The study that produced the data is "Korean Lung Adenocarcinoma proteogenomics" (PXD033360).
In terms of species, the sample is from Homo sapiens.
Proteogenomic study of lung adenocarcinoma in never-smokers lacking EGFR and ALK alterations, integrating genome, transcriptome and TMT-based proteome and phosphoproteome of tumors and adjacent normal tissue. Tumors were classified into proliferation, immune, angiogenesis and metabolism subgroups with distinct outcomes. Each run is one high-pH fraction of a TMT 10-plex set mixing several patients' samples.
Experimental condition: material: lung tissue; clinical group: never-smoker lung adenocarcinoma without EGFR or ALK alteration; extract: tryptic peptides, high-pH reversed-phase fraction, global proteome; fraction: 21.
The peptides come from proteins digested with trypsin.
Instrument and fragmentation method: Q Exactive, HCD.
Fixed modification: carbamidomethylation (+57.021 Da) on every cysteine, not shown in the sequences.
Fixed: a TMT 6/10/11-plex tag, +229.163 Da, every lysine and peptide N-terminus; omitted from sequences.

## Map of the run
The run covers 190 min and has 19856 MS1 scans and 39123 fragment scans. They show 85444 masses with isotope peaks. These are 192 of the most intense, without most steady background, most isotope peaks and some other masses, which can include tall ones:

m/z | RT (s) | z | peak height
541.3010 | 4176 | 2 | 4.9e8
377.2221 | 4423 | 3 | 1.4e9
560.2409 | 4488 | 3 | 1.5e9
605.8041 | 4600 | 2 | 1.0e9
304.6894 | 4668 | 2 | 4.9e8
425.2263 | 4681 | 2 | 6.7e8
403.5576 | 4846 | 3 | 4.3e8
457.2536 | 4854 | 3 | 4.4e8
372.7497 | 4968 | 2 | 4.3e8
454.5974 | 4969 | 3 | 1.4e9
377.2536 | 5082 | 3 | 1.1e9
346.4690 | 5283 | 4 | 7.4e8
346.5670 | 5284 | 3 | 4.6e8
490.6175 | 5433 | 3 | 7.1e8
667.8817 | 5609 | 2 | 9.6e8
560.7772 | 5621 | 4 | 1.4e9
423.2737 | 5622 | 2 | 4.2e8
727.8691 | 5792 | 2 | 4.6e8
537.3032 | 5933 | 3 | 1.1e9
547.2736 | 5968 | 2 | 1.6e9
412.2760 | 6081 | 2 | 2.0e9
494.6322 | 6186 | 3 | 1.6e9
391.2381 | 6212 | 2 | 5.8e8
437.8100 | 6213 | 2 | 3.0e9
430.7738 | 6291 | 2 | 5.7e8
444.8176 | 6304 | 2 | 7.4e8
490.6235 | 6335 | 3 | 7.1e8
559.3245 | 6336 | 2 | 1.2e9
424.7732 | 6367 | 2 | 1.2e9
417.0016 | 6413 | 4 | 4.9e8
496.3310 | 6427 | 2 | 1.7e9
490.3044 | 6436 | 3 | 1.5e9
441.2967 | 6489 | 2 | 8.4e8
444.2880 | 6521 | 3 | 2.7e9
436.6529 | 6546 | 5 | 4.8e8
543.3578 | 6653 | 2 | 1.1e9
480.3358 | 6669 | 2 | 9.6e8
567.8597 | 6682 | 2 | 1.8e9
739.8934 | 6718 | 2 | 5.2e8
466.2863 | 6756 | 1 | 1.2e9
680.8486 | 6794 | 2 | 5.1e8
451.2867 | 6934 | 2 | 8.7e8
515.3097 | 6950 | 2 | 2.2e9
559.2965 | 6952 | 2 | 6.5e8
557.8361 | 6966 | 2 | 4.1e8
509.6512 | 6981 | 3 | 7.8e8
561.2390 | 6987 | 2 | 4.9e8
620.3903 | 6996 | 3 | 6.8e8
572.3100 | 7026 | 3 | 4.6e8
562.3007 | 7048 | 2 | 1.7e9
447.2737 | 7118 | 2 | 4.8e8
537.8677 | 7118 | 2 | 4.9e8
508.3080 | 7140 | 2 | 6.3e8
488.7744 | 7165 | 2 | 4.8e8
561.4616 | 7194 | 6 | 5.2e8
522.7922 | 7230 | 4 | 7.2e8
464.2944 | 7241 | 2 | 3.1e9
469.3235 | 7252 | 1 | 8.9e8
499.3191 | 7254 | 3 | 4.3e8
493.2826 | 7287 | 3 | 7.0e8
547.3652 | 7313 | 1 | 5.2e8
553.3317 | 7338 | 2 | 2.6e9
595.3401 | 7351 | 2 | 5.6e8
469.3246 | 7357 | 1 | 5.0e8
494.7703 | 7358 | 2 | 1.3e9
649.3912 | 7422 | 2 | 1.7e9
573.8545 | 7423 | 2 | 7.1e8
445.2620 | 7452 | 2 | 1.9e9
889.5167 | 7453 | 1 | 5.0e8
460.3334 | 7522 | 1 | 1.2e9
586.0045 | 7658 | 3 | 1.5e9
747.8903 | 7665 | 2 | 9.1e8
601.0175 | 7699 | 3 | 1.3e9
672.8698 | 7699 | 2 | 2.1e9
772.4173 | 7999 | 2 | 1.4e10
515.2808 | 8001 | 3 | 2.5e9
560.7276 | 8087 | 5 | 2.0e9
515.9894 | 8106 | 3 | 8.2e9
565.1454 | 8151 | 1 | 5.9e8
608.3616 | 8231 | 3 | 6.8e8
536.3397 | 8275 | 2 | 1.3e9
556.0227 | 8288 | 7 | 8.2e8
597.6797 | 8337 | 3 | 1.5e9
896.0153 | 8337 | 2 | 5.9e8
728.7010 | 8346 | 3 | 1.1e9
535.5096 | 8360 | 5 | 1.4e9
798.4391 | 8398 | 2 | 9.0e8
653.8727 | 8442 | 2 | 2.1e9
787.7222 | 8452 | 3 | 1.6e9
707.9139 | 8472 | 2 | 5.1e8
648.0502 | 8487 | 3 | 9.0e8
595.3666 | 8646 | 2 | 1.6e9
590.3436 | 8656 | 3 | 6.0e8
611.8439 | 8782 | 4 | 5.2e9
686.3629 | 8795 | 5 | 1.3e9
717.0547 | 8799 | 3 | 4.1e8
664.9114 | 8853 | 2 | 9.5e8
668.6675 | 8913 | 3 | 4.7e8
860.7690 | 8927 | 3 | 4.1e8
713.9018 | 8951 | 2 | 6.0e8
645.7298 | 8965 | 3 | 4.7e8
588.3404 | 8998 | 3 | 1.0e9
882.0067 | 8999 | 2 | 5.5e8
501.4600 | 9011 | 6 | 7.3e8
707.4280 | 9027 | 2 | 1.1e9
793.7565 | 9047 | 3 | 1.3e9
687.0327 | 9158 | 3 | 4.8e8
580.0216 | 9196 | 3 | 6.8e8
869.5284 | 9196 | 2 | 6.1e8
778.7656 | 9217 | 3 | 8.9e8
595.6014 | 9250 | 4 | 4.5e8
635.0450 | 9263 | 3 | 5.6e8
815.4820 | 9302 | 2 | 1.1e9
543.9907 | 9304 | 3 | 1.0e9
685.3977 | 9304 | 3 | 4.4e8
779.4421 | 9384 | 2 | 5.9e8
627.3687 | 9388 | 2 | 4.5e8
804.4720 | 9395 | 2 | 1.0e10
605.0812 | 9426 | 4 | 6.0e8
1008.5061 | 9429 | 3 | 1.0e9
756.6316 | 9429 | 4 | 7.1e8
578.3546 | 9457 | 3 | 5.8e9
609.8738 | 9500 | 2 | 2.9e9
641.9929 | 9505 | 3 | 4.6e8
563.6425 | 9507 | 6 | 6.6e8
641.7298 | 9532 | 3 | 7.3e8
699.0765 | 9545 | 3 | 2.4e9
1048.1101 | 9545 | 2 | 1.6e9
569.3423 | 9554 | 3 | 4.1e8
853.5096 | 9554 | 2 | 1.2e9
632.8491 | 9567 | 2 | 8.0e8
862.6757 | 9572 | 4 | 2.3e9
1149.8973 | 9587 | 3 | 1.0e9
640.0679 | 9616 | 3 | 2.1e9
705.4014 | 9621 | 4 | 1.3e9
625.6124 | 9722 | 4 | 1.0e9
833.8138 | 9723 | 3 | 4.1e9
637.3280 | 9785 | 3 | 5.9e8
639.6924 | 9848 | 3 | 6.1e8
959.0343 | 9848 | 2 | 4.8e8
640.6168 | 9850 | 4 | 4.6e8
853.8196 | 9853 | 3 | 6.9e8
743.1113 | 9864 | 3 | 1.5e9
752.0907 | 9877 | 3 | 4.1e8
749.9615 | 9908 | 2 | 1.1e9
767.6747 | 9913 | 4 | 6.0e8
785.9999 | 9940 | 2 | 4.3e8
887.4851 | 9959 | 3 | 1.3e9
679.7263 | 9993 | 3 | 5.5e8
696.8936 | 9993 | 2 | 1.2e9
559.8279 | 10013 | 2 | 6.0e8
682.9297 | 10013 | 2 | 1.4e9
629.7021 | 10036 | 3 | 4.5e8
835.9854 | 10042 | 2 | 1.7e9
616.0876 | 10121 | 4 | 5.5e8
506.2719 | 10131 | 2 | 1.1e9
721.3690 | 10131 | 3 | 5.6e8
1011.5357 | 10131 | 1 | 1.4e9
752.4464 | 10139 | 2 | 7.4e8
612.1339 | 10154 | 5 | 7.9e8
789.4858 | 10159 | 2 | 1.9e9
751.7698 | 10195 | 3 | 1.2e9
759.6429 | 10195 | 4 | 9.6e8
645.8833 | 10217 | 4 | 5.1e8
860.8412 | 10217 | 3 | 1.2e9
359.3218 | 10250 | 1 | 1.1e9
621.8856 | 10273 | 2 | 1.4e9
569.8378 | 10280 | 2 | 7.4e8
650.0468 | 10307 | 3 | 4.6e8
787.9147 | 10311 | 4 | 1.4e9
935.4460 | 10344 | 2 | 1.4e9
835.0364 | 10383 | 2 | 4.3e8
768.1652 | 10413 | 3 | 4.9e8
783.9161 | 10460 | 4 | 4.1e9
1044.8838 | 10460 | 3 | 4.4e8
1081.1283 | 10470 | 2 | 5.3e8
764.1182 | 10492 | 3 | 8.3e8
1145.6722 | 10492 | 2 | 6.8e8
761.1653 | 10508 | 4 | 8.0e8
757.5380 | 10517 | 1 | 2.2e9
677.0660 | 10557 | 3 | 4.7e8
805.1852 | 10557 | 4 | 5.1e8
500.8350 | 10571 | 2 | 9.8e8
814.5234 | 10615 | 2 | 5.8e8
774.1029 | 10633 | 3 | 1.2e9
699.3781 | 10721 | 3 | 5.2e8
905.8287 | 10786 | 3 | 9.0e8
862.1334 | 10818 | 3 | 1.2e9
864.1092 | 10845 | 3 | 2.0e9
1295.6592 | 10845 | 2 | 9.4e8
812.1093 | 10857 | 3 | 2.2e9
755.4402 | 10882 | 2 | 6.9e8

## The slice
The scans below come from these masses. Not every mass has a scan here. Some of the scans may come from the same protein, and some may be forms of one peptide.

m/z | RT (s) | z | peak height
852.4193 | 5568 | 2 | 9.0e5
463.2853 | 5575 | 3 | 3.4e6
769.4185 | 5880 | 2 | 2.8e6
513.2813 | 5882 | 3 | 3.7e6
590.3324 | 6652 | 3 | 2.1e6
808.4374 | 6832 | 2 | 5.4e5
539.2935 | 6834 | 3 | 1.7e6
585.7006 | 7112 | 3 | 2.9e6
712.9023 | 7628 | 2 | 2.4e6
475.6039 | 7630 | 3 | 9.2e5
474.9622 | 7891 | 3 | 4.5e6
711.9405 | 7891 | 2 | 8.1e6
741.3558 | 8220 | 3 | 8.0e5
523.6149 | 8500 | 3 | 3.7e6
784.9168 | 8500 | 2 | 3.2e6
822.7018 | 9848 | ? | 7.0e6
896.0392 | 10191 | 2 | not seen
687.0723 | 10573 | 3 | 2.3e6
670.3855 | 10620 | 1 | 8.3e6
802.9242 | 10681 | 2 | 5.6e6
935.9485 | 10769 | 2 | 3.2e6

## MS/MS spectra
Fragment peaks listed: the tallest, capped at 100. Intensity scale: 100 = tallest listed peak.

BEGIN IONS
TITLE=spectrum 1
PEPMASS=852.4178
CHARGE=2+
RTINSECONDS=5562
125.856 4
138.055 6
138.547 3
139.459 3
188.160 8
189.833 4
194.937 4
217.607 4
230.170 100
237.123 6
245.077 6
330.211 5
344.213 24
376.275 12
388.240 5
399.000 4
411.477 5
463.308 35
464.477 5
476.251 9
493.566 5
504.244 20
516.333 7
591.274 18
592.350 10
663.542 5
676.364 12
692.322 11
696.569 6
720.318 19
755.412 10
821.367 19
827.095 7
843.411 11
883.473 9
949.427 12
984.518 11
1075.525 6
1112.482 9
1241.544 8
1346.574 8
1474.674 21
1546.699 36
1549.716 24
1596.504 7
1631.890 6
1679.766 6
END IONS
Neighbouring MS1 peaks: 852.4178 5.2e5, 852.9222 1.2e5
Fragment annotation:
230.170  cleaved tag
344.213  b1
376.275  y1
463.308  y2
476.251  a2
504.244  b2
591.274  b3
592.350  y3
692.322  a4
720.318  b4
755.412  y4
821.367  b5
843.411  prec-18(2+)
883.473  y5
949.427  b6
984.518  y6
1112.482  b7
Best candidate: NCSETQYESK
How sure: confident

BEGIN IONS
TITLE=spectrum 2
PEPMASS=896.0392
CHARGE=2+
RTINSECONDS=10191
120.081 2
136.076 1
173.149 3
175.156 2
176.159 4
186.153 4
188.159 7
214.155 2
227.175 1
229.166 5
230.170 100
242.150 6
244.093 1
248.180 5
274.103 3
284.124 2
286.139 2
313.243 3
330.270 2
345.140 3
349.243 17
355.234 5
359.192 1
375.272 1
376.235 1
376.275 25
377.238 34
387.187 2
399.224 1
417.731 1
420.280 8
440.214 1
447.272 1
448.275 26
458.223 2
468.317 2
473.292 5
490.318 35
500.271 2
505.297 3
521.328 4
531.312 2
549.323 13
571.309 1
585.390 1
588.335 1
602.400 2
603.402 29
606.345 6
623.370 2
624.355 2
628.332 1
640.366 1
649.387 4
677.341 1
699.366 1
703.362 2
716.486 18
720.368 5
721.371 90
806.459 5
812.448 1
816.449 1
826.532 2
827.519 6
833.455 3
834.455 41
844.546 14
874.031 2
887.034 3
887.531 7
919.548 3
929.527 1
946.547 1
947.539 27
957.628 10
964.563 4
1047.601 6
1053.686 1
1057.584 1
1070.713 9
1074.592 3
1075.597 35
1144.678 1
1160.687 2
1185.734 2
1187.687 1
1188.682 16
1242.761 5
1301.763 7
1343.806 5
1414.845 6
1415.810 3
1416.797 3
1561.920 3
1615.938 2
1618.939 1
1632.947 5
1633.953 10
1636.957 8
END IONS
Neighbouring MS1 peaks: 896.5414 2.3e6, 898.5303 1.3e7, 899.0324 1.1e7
Fragment annotation:
120.081  F immonium
214.155  int IQ-28
227.175  int II
230.170  cleaved tag
242.150  int IQ
274.103  int TGD
286.139  int GDI
345.140  int ATGD
349.243  a1
355.234  int IIQ
376.275  y1
377.238  b1
387.187  int TGDI
399.224  int GDII
420.280  a2
448.275  b2
468.317  int IIQI
473.292  y2-17
490.318  y2
521.328  a3
531.312  b3-18
549.323  b3
585.390  y3-18
588.335  b4-18
603.402  y3
606.345  b4
703.362  b5-18
716.486  y4
721.371  b5
806.459  a6
816.449  b6-18
827.519  y5-17
834.455  b6
844.546  y5
887.034  prec-18(2+)
887.531  prec-17(2+)
919.548  a7
929.527  b7-18
947.539  b7
957.628  y6
1047.601  a8
1053.686  y7-17
1057.584  b8-18
1070.713  y7
1075.597  b8
1160.687  a9
1185.734  y8
1188.682  b9
1242.761  y9
1301.763  b10
1343.806  y10
1414.845  y11
1415.810  b11
Best candidate: FATGDIIQIINK
How sure: confident

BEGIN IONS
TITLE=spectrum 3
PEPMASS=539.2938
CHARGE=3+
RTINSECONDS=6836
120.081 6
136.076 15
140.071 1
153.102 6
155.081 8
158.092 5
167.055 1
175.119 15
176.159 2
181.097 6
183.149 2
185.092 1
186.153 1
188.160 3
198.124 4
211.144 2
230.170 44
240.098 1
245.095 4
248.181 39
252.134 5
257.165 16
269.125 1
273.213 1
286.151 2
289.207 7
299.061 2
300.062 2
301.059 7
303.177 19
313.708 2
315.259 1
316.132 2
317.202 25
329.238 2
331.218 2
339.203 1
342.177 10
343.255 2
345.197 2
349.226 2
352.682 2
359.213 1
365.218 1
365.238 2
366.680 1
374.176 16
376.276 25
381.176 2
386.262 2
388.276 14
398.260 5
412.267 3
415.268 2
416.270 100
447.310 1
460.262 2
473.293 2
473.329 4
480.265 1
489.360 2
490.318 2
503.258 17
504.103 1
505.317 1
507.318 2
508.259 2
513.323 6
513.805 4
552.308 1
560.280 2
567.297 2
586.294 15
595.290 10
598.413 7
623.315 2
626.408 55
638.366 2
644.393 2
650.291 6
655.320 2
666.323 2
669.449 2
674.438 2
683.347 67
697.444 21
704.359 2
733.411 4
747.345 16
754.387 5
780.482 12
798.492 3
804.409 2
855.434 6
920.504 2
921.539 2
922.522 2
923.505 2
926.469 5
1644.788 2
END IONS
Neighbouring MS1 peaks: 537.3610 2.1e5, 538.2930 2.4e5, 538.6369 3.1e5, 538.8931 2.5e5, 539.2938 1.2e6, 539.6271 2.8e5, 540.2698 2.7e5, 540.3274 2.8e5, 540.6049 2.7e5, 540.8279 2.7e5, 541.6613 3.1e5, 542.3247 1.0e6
Fragment annotation:
158.092  y1-17
175.119  y1
183.149  int PL-28
211.144  int PL
230.170  cleaved tag
245.095  int PM(+15.99)
252.134  y4(2+)
286.151  y2-17
289.207  a1
303.177  y2
316.132  int APM(+15.99)
317.202  b1
342.177  y6-64(2+)
374.176  y6(2+)
388.276  a2
398.260  b2-18
416.270  b2
503.258  y4
513.323  b3
586.294  y5-64
598.413  a4
626.408  b4
650.291  y5
669.449  a5
683.347  y6-64
697.444  b5
747.345  y6
754.387  y7-64
780.482  b6-18
798.492  b6
855.434  y8-64
926.469  y9-64
Best candidate: SVPLATAPM(+15.99)AEQR
How sure: confident

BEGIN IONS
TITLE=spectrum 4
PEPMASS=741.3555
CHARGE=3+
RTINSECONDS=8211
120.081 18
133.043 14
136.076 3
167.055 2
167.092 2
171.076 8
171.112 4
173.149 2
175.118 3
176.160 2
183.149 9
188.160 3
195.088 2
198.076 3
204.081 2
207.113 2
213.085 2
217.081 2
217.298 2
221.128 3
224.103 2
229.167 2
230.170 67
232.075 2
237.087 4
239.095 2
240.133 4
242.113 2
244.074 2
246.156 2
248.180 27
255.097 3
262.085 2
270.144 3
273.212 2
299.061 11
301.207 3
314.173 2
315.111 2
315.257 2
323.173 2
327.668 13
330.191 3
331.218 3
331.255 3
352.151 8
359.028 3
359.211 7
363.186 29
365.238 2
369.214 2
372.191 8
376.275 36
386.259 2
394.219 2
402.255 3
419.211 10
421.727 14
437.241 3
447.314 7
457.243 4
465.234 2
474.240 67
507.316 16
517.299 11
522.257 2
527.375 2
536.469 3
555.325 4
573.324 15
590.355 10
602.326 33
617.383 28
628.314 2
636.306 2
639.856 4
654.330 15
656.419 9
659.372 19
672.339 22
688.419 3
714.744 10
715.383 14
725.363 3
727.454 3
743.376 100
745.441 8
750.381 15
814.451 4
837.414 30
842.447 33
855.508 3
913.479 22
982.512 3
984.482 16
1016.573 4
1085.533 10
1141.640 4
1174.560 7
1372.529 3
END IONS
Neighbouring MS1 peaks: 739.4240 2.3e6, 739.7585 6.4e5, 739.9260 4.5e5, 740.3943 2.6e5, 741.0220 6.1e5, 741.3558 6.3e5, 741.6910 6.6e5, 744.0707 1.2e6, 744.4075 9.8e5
Fragment annotation:
120.081  F immonium
133.043  C(cam) immonium
230.170  cleaved tag
270.144  int PTA
331.218  a1
359.211  b1
369.214  int PTAV
376.275  y1
474.240  b2
507.316  y2
590.355  y3-64
654.330  b4-18
672.339  b4
715.383  a5
725.363  b5-18
743.376  b5
750.381  y4-64
814.451  a6
837.414  y5-64
842.447  b6
913.479  b7
984.482  y6-64
1085.533  y7-64
1174.560  b9
Best candidate: EDPTAVACTFSCM(+15.99)MK
How sure: probable

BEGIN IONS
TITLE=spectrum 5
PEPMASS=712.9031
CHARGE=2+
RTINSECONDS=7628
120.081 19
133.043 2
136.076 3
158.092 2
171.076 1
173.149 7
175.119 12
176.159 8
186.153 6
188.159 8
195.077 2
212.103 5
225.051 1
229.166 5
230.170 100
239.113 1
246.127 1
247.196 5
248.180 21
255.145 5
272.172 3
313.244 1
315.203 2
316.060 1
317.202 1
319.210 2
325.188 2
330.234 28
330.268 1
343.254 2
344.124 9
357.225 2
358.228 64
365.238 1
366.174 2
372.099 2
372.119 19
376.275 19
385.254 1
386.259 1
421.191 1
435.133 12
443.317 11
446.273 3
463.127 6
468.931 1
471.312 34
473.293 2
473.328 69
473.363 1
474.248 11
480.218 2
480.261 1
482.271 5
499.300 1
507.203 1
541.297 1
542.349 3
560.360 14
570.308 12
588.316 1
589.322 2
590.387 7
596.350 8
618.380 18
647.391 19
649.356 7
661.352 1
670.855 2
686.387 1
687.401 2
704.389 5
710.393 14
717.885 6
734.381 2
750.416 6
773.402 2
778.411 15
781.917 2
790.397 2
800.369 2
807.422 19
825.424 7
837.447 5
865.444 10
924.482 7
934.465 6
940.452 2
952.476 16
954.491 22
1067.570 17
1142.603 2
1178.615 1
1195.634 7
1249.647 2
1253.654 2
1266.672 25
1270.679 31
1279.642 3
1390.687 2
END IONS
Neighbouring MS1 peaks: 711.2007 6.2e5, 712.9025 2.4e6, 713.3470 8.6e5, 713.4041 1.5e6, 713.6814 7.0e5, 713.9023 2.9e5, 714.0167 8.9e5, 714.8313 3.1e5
Fragment annotation:
120.081  F immonium
133.043  C(cam) immonium
230.170  cleaved tag
330.234  a1
358.228  b1
376.275  y1
421.191  int LFC
443.317  a2
471.312  b2
473.328  y2
542.349  y3-18
560.360  y3
590.387  a3
618.380  b3
647.391  y4
704.389  prec-17(2+)
750.416  a4
778.411  b4
790.397  y5-17
807.422  y5
837.447  a5
865.444  b5
924.482  a6
934.465  b6-18
952.476  b6
954.491  y6
1067.570  y7
Best candidate: QLFCSSPK
How sure: confident

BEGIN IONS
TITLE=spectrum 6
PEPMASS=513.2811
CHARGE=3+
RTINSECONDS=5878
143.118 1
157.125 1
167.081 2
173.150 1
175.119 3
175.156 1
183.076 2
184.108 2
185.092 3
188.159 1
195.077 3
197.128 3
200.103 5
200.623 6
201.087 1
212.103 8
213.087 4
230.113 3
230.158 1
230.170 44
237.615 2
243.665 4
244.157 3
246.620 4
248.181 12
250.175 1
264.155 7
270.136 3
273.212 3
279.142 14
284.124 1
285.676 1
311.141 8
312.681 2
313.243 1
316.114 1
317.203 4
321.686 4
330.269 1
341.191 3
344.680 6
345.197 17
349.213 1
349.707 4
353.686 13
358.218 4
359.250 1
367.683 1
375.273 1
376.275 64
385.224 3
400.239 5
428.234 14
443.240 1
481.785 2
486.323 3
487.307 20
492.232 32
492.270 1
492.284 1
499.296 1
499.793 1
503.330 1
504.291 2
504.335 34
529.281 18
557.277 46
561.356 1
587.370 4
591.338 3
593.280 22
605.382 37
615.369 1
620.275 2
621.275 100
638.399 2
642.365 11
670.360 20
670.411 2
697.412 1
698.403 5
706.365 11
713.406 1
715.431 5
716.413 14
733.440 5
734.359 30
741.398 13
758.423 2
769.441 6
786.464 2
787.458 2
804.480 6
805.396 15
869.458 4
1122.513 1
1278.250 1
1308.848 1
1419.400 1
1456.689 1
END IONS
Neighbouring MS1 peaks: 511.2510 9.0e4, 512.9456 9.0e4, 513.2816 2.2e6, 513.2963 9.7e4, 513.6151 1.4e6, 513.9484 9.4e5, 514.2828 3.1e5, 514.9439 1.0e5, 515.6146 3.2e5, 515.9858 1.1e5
Fragment annotation:
200.103  int AQ
212.103  int QT-18
230.113  int QT
230.170  cleaved tag
244.157  y2-17(2+)
317.203  a1
345.197  b1
358.218  y4-18(2+)
359.250  y1-17
376.275  y1
428.234  b2-64
486.323  y2-18
487.307  y2-17
492.232  b2
504.335  y2
557.277  b3-64
587.370  y3-18
593.280  a3
605.382  y3
621.275  b3
670.360  b4-64
706.365  a4
715.431  y4-18
716.413  y4-17
733.440  y4
734.359  b4
741.398  b5-64
786.464  y5-18
787.458  y5-17
804.480  y5
805.396  b5
869.458  b6-64
Best candidate: DM(+15.99)EIAQTQK
How sure: confident

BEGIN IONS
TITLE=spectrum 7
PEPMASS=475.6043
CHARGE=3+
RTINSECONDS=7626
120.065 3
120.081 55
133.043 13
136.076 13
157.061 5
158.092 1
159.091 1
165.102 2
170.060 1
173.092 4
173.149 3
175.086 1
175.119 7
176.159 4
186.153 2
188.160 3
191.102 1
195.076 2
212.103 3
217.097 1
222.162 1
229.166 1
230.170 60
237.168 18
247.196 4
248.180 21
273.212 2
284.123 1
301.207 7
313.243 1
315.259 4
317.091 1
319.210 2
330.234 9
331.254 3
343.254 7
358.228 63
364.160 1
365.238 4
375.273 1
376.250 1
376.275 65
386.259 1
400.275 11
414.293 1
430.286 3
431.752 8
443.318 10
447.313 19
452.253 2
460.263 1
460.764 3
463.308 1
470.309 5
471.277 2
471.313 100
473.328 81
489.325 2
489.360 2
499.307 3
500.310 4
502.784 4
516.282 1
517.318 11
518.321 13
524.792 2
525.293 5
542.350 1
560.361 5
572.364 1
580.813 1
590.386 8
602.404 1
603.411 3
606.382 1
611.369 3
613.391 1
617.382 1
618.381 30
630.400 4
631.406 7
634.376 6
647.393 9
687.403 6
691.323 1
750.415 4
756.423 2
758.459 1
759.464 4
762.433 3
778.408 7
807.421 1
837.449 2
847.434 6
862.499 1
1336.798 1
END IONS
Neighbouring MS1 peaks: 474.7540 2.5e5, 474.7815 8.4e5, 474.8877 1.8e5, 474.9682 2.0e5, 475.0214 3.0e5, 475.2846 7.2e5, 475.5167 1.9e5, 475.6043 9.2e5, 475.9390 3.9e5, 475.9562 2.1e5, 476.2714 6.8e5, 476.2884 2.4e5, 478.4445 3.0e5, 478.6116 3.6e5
The same neutral mass as scan 5, at another charge and at about the same time. The peaks in common include scan 5's b2, b3, b4, y1, y2, y3, y4 and y5.
Fragment annotation:
120.081  F immonium
133.043  C(cam) immonium
230.170  cleaved tag
237.168  y2(2+)
330.234  a1
358.228  b1
376.275  y1
443.318  a2
471.313  b2
473.328  y2
542.350  y3-18
560.361  y3
590.386  a3
618.381  b3
647.393  y4
750.415  a4
778.408  b4
807.421  y5
847.434  b5-18
Best candidate: QLFCSSPK
How sure: confident

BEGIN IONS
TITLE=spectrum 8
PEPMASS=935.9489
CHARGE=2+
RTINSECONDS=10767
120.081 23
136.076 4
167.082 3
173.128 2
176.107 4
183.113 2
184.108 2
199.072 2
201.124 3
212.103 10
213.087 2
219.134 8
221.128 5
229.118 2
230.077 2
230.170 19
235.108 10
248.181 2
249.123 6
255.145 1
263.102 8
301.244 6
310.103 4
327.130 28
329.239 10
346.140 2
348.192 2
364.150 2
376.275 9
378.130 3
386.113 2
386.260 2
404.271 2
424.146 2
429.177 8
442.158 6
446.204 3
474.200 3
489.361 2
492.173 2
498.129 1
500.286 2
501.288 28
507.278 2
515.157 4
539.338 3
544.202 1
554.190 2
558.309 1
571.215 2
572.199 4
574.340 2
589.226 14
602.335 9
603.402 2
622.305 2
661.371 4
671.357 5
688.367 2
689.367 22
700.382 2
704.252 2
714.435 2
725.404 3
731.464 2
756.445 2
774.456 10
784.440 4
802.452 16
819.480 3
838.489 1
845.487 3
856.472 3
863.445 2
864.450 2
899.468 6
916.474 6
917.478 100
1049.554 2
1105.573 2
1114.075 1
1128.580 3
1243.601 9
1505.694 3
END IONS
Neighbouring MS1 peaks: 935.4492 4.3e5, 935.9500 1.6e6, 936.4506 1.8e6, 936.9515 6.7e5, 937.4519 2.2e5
Fragment annotation:
120.081  F immonium
184.108  int PN-28
201.124  y2-18
212.103  int PN
213.087  int DP
219.134  y2
221.128  int FT-28
229.118  int LD
230.077  int ND
230.170  cleaved tag
235.108  int DF-28
249.123  int FT
263.102  int DF
301.244  a1
327.130  int DPN
329.239  b1
346.140  int DFT-18
348.192  y3-18
364.150  int DFT
378.130  int DFD
386.260  b2
442.158  int DPND
474.200  int PNDF
492.173  int NDFD
501.288  b3
574.340  a4
589.226  int PNDFD
602.335  b4
661.371  a5
671.357  b5-18
689.367  b5
774.456  a6
784.440  b6-18
802.452  b6
899.468  b7-18
917.478  b7
1128.580  b9
1243.601  b10
1505.694  b12
Best candidate: VGDTSLDPNDFDFTV
How sure: confident

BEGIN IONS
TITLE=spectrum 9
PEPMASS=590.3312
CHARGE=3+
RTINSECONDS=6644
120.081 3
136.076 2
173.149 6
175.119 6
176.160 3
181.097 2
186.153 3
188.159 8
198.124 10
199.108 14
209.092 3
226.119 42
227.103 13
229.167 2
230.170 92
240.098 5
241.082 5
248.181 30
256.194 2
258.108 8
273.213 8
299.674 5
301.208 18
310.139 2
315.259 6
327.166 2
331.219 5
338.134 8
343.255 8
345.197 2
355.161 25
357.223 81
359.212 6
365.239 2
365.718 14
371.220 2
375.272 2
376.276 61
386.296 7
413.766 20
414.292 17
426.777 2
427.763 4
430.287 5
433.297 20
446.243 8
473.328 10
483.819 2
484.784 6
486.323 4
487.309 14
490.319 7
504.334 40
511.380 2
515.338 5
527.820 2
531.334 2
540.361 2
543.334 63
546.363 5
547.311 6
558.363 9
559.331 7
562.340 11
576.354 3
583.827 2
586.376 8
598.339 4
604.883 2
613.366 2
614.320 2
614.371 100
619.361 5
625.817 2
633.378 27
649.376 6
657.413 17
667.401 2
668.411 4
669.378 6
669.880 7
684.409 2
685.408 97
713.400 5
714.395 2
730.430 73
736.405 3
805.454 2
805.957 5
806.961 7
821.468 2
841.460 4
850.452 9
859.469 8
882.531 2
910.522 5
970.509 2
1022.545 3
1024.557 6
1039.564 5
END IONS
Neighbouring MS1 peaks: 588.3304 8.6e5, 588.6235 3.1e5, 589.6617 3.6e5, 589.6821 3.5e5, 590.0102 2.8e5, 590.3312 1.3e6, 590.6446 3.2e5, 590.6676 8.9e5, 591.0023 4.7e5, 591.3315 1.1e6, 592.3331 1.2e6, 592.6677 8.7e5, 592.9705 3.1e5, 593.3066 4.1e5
Fragment annotation:
198.124  int PQ-28
199.108  int EP-28
209.092  int EP-18
226.119  int PQ
227.103  int EP
230.170  cleaved tag
240.098  int QE-18
258.108  int QE
273.213  a1
301.208  b1
355.161  int PQE
365.718  y4(2+)
376.276  y1
386.296  a2
414.292  b2
486.323  y2-18
487.309  y2-17
504.334  y2
515.338  a3
543.334  b3
586.376  a4
614.371  b4
633.378  y3
657.413  a5
667.401  b5-18
685.408  b5
713.400  y4-17
730.430  y4
841.460  y5-18
859.469  y5
882.531  a7
910.522  b7
970.509  y6-17
1022.545  b8-17
1039.564  b8
Best candidate: AIEAAPQEPEQK
How sure: confident

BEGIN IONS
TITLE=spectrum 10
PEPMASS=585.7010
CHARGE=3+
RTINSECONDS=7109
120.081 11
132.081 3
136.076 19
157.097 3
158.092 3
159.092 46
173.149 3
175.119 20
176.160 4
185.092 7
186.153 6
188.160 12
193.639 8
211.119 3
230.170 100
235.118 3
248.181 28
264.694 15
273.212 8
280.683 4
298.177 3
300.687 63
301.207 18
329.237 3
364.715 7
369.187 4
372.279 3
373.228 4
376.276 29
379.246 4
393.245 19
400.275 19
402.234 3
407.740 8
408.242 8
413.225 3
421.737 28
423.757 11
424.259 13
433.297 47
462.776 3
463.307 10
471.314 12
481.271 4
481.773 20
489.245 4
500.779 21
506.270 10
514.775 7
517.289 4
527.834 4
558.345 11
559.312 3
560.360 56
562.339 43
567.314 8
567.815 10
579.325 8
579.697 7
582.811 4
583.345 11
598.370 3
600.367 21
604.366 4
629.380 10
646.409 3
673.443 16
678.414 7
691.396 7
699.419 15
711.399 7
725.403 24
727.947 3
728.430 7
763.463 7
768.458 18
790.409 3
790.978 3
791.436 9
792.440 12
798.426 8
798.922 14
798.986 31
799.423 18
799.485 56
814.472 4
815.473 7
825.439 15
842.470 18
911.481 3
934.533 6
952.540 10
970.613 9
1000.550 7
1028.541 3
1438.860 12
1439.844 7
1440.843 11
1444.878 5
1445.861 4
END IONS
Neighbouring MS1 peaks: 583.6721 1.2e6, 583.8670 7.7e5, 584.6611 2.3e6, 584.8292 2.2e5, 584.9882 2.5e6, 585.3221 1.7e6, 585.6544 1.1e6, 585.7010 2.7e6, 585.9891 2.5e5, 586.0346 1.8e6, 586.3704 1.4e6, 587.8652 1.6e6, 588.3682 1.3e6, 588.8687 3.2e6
Fragment annotation:
230.170  cleaved tag
273.212  a1
280.683  y3(2+)
298.177  int PSI
301.207  b1
372.279  a2
376.276  y1
393.245  b6(2+)
400.275  b2
463.307  y2
471.314  b3
558.345  b4
560.360  y3
579.697  prec-18(3+)
598.370  b10(2+)
629.380  b5
673.443  y4
678.414  y11(2+)
727.947  y12(2+)
768.458  b6-17
952.540  b8-17
970.613  y7
Best candidate: AVASARPSILPSK
How sure: confident

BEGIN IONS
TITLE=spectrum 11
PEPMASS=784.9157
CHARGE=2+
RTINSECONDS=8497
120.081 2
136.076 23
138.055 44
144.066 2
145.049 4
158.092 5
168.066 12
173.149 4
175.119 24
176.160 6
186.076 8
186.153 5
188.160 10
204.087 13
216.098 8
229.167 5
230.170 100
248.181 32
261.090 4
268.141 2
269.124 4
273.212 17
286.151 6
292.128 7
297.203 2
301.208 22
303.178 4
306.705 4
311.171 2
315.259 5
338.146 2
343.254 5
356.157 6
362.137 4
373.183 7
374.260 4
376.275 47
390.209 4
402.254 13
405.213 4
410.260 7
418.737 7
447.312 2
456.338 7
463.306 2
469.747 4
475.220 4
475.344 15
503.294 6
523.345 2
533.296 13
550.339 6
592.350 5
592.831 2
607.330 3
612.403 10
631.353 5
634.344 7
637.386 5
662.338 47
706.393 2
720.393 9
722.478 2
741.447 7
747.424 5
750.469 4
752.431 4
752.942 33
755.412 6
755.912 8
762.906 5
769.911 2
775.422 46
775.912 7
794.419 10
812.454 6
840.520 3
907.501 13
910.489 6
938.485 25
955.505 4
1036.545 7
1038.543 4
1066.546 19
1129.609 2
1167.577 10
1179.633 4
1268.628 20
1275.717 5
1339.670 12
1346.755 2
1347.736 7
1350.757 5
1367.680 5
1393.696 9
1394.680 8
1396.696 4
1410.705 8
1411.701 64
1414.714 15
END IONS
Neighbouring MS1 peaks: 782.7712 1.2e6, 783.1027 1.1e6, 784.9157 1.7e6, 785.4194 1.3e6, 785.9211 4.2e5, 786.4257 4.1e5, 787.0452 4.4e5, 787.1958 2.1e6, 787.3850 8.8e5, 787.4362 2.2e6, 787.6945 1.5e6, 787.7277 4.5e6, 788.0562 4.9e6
Fragment annotation:
136.076  Y immonium
158.092  y1-17
175.119  y1
230.170  cleaved tag
273.212  a1
286.151  y2-17
301.208  b1
303.178  y2
362.137  int TME
373.183  y3-17
374.260  a2
390.209  y3
402.254  b2
405.213  int LYQ
475.220  int TMEL
503.294  y4
533.296  b3
631.353  y5
634.344  a4
662.338  b4
747.424  a5
775.422  b5
775.912  prec-18(2+)
794.419  y6
907.501  y7
910.489  a6
938.485  b6
1036.545  y8
1038.543  a7
1066.546  b7
1167.577  y9
1179.633  b8
1268.628  y10
Best candidate: ATMELYQISQR
How sure: confident

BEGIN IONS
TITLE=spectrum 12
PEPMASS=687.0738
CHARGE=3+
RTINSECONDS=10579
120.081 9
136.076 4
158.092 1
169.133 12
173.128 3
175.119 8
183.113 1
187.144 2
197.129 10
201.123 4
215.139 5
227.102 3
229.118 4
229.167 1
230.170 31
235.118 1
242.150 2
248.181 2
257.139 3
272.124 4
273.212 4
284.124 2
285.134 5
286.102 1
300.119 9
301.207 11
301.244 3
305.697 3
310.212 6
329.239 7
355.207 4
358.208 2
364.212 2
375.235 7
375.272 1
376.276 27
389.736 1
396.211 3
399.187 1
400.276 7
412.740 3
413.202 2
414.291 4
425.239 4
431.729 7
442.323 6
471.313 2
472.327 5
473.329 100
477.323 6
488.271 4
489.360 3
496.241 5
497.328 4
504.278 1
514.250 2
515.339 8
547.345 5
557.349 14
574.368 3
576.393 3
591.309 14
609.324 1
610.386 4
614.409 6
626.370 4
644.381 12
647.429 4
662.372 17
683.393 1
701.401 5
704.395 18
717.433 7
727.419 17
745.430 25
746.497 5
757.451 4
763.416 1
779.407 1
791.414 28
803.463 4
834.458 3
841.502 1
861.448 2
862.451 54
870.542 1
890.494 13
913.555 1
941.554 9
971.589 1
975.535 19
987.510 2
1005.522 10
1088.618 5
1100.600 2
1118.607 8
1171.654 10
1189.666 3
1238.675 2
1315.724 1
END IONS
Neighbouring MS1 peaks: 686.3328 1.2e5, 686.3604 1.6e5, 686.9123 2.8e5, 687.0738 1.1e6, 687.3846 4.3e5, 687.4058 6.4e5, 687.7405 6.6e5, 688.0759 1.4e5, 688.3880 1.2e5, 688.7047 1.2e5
Fragment annotation:
120.081  F immonium
187.144  int LT-28
197.129  int LT-18
215.139  int LT
230.170  cleaved tag
235.118  int HP
257.139  int FH-28
273.212  a1
285.134  int FH
301.207  b1
305.697  y3(2+)
376.276  y1
400.276  b2
473.329  y2
547.345  b3
610.386  y3
662.372  b4
757.451  y4
763.416  a5
791.414  b5
834.458  a6
862.451  b6
870.542  y5
971.589  y6
975.535  b7
1088.618  b8
1171.654  b9-18
1189.666  b9
Best candidate: AVFDEAILTIFHPK
How sure: confident

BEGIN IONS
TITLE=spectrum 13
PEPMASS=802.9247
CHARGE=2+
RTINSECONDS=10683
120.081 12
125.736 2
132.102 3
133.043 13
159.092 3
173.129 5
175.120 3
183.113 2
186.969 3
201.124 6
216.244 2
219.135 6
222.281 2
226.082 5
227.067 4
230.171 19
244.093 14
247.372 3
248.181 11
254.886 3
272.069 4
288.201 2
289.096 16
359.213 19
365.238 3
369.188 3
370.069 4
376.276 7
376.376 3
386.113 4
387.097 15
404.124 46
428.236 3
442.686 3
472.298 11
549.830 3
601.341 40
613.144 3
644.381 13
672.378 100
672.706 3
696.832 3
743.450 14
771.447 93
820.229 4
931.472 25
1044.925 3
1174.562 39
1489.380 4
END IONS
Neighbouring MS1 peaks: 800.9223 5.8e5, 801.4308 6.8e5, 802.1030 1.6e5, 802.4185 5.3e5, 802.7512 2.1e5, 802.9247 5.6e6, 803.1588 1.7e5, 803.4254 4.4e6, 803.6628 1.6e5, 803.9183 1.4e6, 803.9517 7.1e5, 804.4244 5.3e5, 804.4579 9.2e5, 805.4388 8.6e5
Fragment annotation:
132.102  y1
133.043  C(cam) immonium
201.124  y2-18
219.135  y2
230.171  cleaved tag
244.093  int QD
289.096  int CQ
359.213  b1
404.124  int CQD
472.298  b2
601.341  b3
644.381  a4
672.378  b4
743.450  a5
771.447  b5
931.472  b6
1174.562  b8
Best candidate: ELEAVCQDVLSL
How sure: confident

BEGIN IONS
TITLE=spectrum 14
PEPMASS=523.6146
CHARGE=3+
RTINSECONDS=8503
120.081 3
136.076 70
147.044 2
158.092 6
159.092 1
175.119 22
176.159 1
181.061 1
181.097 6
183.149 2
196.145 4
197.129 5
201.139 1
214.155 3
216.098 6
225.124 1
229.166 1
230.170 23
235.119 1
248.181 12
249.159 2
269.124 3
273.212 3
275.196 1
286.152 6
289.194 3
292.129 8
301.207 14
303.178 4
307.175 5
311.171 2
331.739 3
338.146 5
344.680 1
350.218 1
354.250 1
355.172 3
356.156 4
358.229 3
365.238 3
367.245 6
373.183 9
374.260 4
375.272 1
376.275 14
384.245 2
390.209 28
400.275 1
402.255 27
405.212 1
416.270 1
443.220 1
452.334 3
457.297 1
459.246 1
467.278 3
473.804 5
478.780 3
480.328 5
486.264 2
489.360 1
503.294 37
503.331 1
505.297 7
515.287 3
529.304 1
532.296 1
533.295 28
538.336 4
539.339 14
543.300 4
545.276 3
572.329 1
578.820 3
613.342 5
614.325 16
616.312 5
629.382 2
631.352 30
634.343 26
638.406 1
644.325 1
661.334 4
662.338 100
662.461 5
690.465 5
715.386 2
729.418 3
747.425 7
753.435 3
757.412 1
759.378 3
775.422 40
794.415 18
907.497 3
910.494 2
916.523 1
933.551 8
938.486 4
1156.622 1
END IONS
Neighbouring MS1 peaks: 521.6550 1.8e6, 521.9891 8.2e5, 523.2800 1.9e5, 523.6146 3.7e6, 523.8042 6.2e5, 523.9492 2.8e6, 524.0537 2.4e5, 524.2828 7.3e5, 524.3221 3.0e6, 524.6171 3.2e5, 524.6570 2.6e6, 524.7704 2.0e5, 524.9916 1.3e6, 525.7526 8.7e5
The same neutral mass as scan 11, at another charge and at about the same time. Shared peaks include that scan's b6, y1, y2, y3, y4, y5, y6 and y7.
Fragment annotation:
136.076  Y immonium
158.092  y1-17
175.119  y1
216.098  int SQ
230.170  cleaved tag
273.212  a1
286.152  y2-17
292.129  int YQ
301.207  b1
303.178  y2
307.175  y5-18(2+)
373.183  y3-17
374.260  a2
384.245  b2-18
390.209  y3
402.255  b2
405.212  int LYQ
486.264  y4-17
503.294  y4
505.297  a3
515.287  b3-18
533.295  b3
613.342  y5-18
614.325  y5-17
631.352  y5
634.343  a4
644.325  b4-18
662.338  b4
747.425  a5
757.412  b5-18
775.422  b5
794.415  y6
907.497  y7
910.494  a6
938.486  b6
Best candidate: ATMELYQISQR
How sure: confident

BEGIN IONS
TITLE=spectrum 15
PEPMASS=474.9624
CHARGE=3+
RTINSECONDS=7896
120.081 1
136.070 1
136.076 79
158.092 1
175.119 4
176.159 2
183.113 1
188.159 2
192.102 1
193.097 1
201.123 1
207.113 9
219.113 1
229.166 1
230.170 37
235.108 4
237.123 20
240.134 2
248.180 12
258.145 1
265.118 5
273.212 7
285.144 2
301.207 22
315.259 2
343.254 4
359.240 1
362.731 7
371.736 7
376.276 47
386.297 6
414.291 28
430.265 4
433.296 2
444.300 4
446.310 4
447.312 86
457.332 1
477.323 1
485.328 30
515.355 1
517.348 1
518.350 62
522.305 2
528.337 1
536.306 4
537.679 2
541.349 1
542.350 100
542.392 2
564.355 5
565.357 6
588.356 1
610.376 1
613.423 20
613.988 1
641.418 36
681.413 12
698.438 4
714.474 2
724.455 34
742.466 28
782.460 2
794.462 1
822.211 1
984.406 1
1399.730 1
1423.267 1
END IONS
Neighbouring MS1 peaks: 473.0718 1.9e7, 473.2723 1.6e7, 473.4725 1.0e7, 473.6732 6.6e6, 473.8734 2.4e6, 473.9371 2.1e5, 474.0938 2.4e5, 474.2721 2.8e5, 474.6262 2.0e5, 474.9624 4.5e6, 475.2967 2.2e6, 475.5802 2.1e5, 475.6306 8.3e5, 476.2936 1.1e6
Fragment annotation:
136.076  Y immonium
183.113  int VT-18
201.123  int VT
207.113  int YA-28
230.170  cleaved tag
235.108  int YA
237.123  int TY-28
240.134  int GVT-18
258.145  int GVT
265.118  int TY
273.212  a1
301.207  b1
376.276  y1
386.297  a2
414.291  b2
447.312  y2
457.332  a3
485.328  b3
518.350  y3
542.350  b4
613.423  a5
641.418  b5
681.413  y4
714.474  a6
724.455  b6-18
742.466  b6
782.460  y5
Best candidate: ALAGVTYAAK
How sure: confident

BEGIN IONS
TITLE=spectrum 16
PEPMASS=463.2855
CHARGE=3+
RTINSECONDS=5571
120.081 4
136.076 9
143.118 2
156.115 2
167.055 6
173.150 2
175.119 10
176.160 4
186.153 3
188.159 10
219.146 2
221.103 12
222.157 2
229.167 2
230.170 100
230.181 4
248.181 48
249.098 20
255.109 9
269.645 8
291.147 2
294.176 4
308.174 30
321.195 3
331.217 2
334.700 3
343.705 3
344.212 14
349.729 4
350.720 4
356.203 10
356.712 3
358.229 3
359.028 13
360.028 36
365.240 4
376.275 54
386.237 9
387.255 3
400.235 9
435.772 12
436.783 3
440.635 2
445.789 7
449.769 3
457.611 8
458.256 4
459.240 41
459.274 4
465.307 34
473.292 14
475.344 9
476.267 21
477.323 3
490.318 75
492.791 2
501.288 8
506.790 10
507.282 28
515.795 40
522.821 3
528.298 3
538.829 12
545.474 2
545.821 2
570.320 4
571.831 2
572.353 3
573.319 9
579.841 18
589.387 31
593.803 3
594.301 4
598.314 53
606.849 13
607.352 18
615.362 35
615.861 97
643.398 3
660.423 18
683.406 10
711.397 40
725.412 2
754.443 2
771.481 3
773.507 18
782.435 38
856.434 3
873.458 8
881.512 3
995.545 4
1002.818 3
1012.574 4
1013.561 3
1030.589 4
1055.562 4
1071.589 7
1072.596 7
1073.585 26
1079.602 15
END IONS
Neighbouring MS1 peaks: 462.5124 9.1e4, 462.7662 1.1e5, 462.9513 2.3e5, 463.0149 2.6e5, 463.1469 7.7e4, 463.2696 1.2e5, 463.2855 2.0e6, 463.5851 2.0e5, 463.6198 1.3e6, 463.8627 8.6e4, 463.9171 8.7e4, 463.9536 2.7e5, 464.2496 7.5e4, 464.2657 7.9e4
Fragment annotation:
230.170  cleaved tag
308.174  b3(2+)
344.212  b1
356.203  b4-17(2+)
376.275  y1
387.255  y5(2+)
400.235  b5(2+)
449.769  b6(2+)
457.611  prec-17(3+)
459.240  b2
465.307  y6(2+)
473.292  y2-17
490.318  y2
506.790  b7(2+)
522.821  y7(2+)
589.387  y3
598.314  b3-17
643.398  y4-17
660.423  y4
711.397  b4-17
773.507  y5
782.435  b5-17
995.545  b7-17
1012.574  b7
Best candidate: NDRLAVNK
How sure: confident

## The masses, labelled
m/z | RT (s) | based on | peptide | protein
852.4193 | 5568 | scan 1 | NCSETQYESK | YWHAG
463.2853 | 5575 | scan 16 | NDRLAVNK | COPG1
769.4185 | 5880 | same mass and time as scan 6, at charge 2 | DM(+15.99)EIAQTQK | MAP4
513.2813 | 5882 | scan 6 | DM(+15.99)EIAQTQK | MAP4
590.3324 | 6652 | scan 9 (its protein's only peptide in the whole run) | AIEAAPQEPEQK | FLYWCH2 (rests on one peptide)
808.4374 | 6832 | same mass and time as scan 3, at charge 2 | SVPLATAPM(+15.99)AEQR | COPG1
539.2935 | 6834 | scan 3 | SVPLATAPM(+15.99)AEQR | COPG1
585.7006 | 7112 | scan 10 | AVASARPSILPSK | MAP4
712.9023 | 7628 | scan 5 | QLFCSSPK | COPG1 (or a close relative)
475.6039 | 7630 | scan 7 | QLFCSSPK | COPG1 (or a close relative)
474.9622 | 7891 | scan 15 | ALAGVTYAAK | BAIAP2
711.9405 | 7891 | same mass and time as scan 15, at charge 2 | ALAGVTYAAK | BAIAP2
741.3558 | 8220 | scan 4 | EDPTAVACTFSCM(+15.99)MK | COPG1
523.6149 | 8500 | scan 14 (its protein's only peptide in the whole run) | ATMELYQISQR | ISG20 (rests on one peptide)
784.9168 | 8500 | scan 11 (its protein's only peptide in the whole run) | ATMELYQISQR | ISG20 (rests on one peptide)
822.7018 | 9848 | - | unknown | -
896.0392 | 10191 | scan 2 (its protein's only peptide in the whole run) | FATGDIIQIINK | MPP1 (rests on one peptide)
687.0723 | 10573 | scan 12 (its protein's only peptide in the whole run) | AVFDEAILTIFHPK | RHOJ (rests on one peptide)
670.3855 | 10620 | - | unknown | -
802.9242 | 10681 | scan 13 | ELEAVCQDVLSL | YWHAG
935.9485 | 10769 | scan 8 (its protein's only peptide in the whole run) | VGDTSLDPNDFDFTV | MECP2 (rests on one peptide)

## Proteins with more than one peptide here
- Scans 1 and 13: 2 peptides of 14-3-3 protein gamma (YWHAG, P61981). These scans cover residues 92-103 and 111-120 of its 247 residues.
- Scans 3, 4, 5, 7 and 16: 4 peptides of Coatomer subunit gamma-1 (COPG1, Q9Y678). These scans cover residues 206-213, 293-300, 578-590 and 715-729 of its 874 residues. 1 of the peptides could also come from a close relative.
- Scans 6 and 10: 2 peptides of Microtubule-associated protein 4 (MAP4, P27816). These scans cover residues 591-599 and 757-769 of its 1152 residues.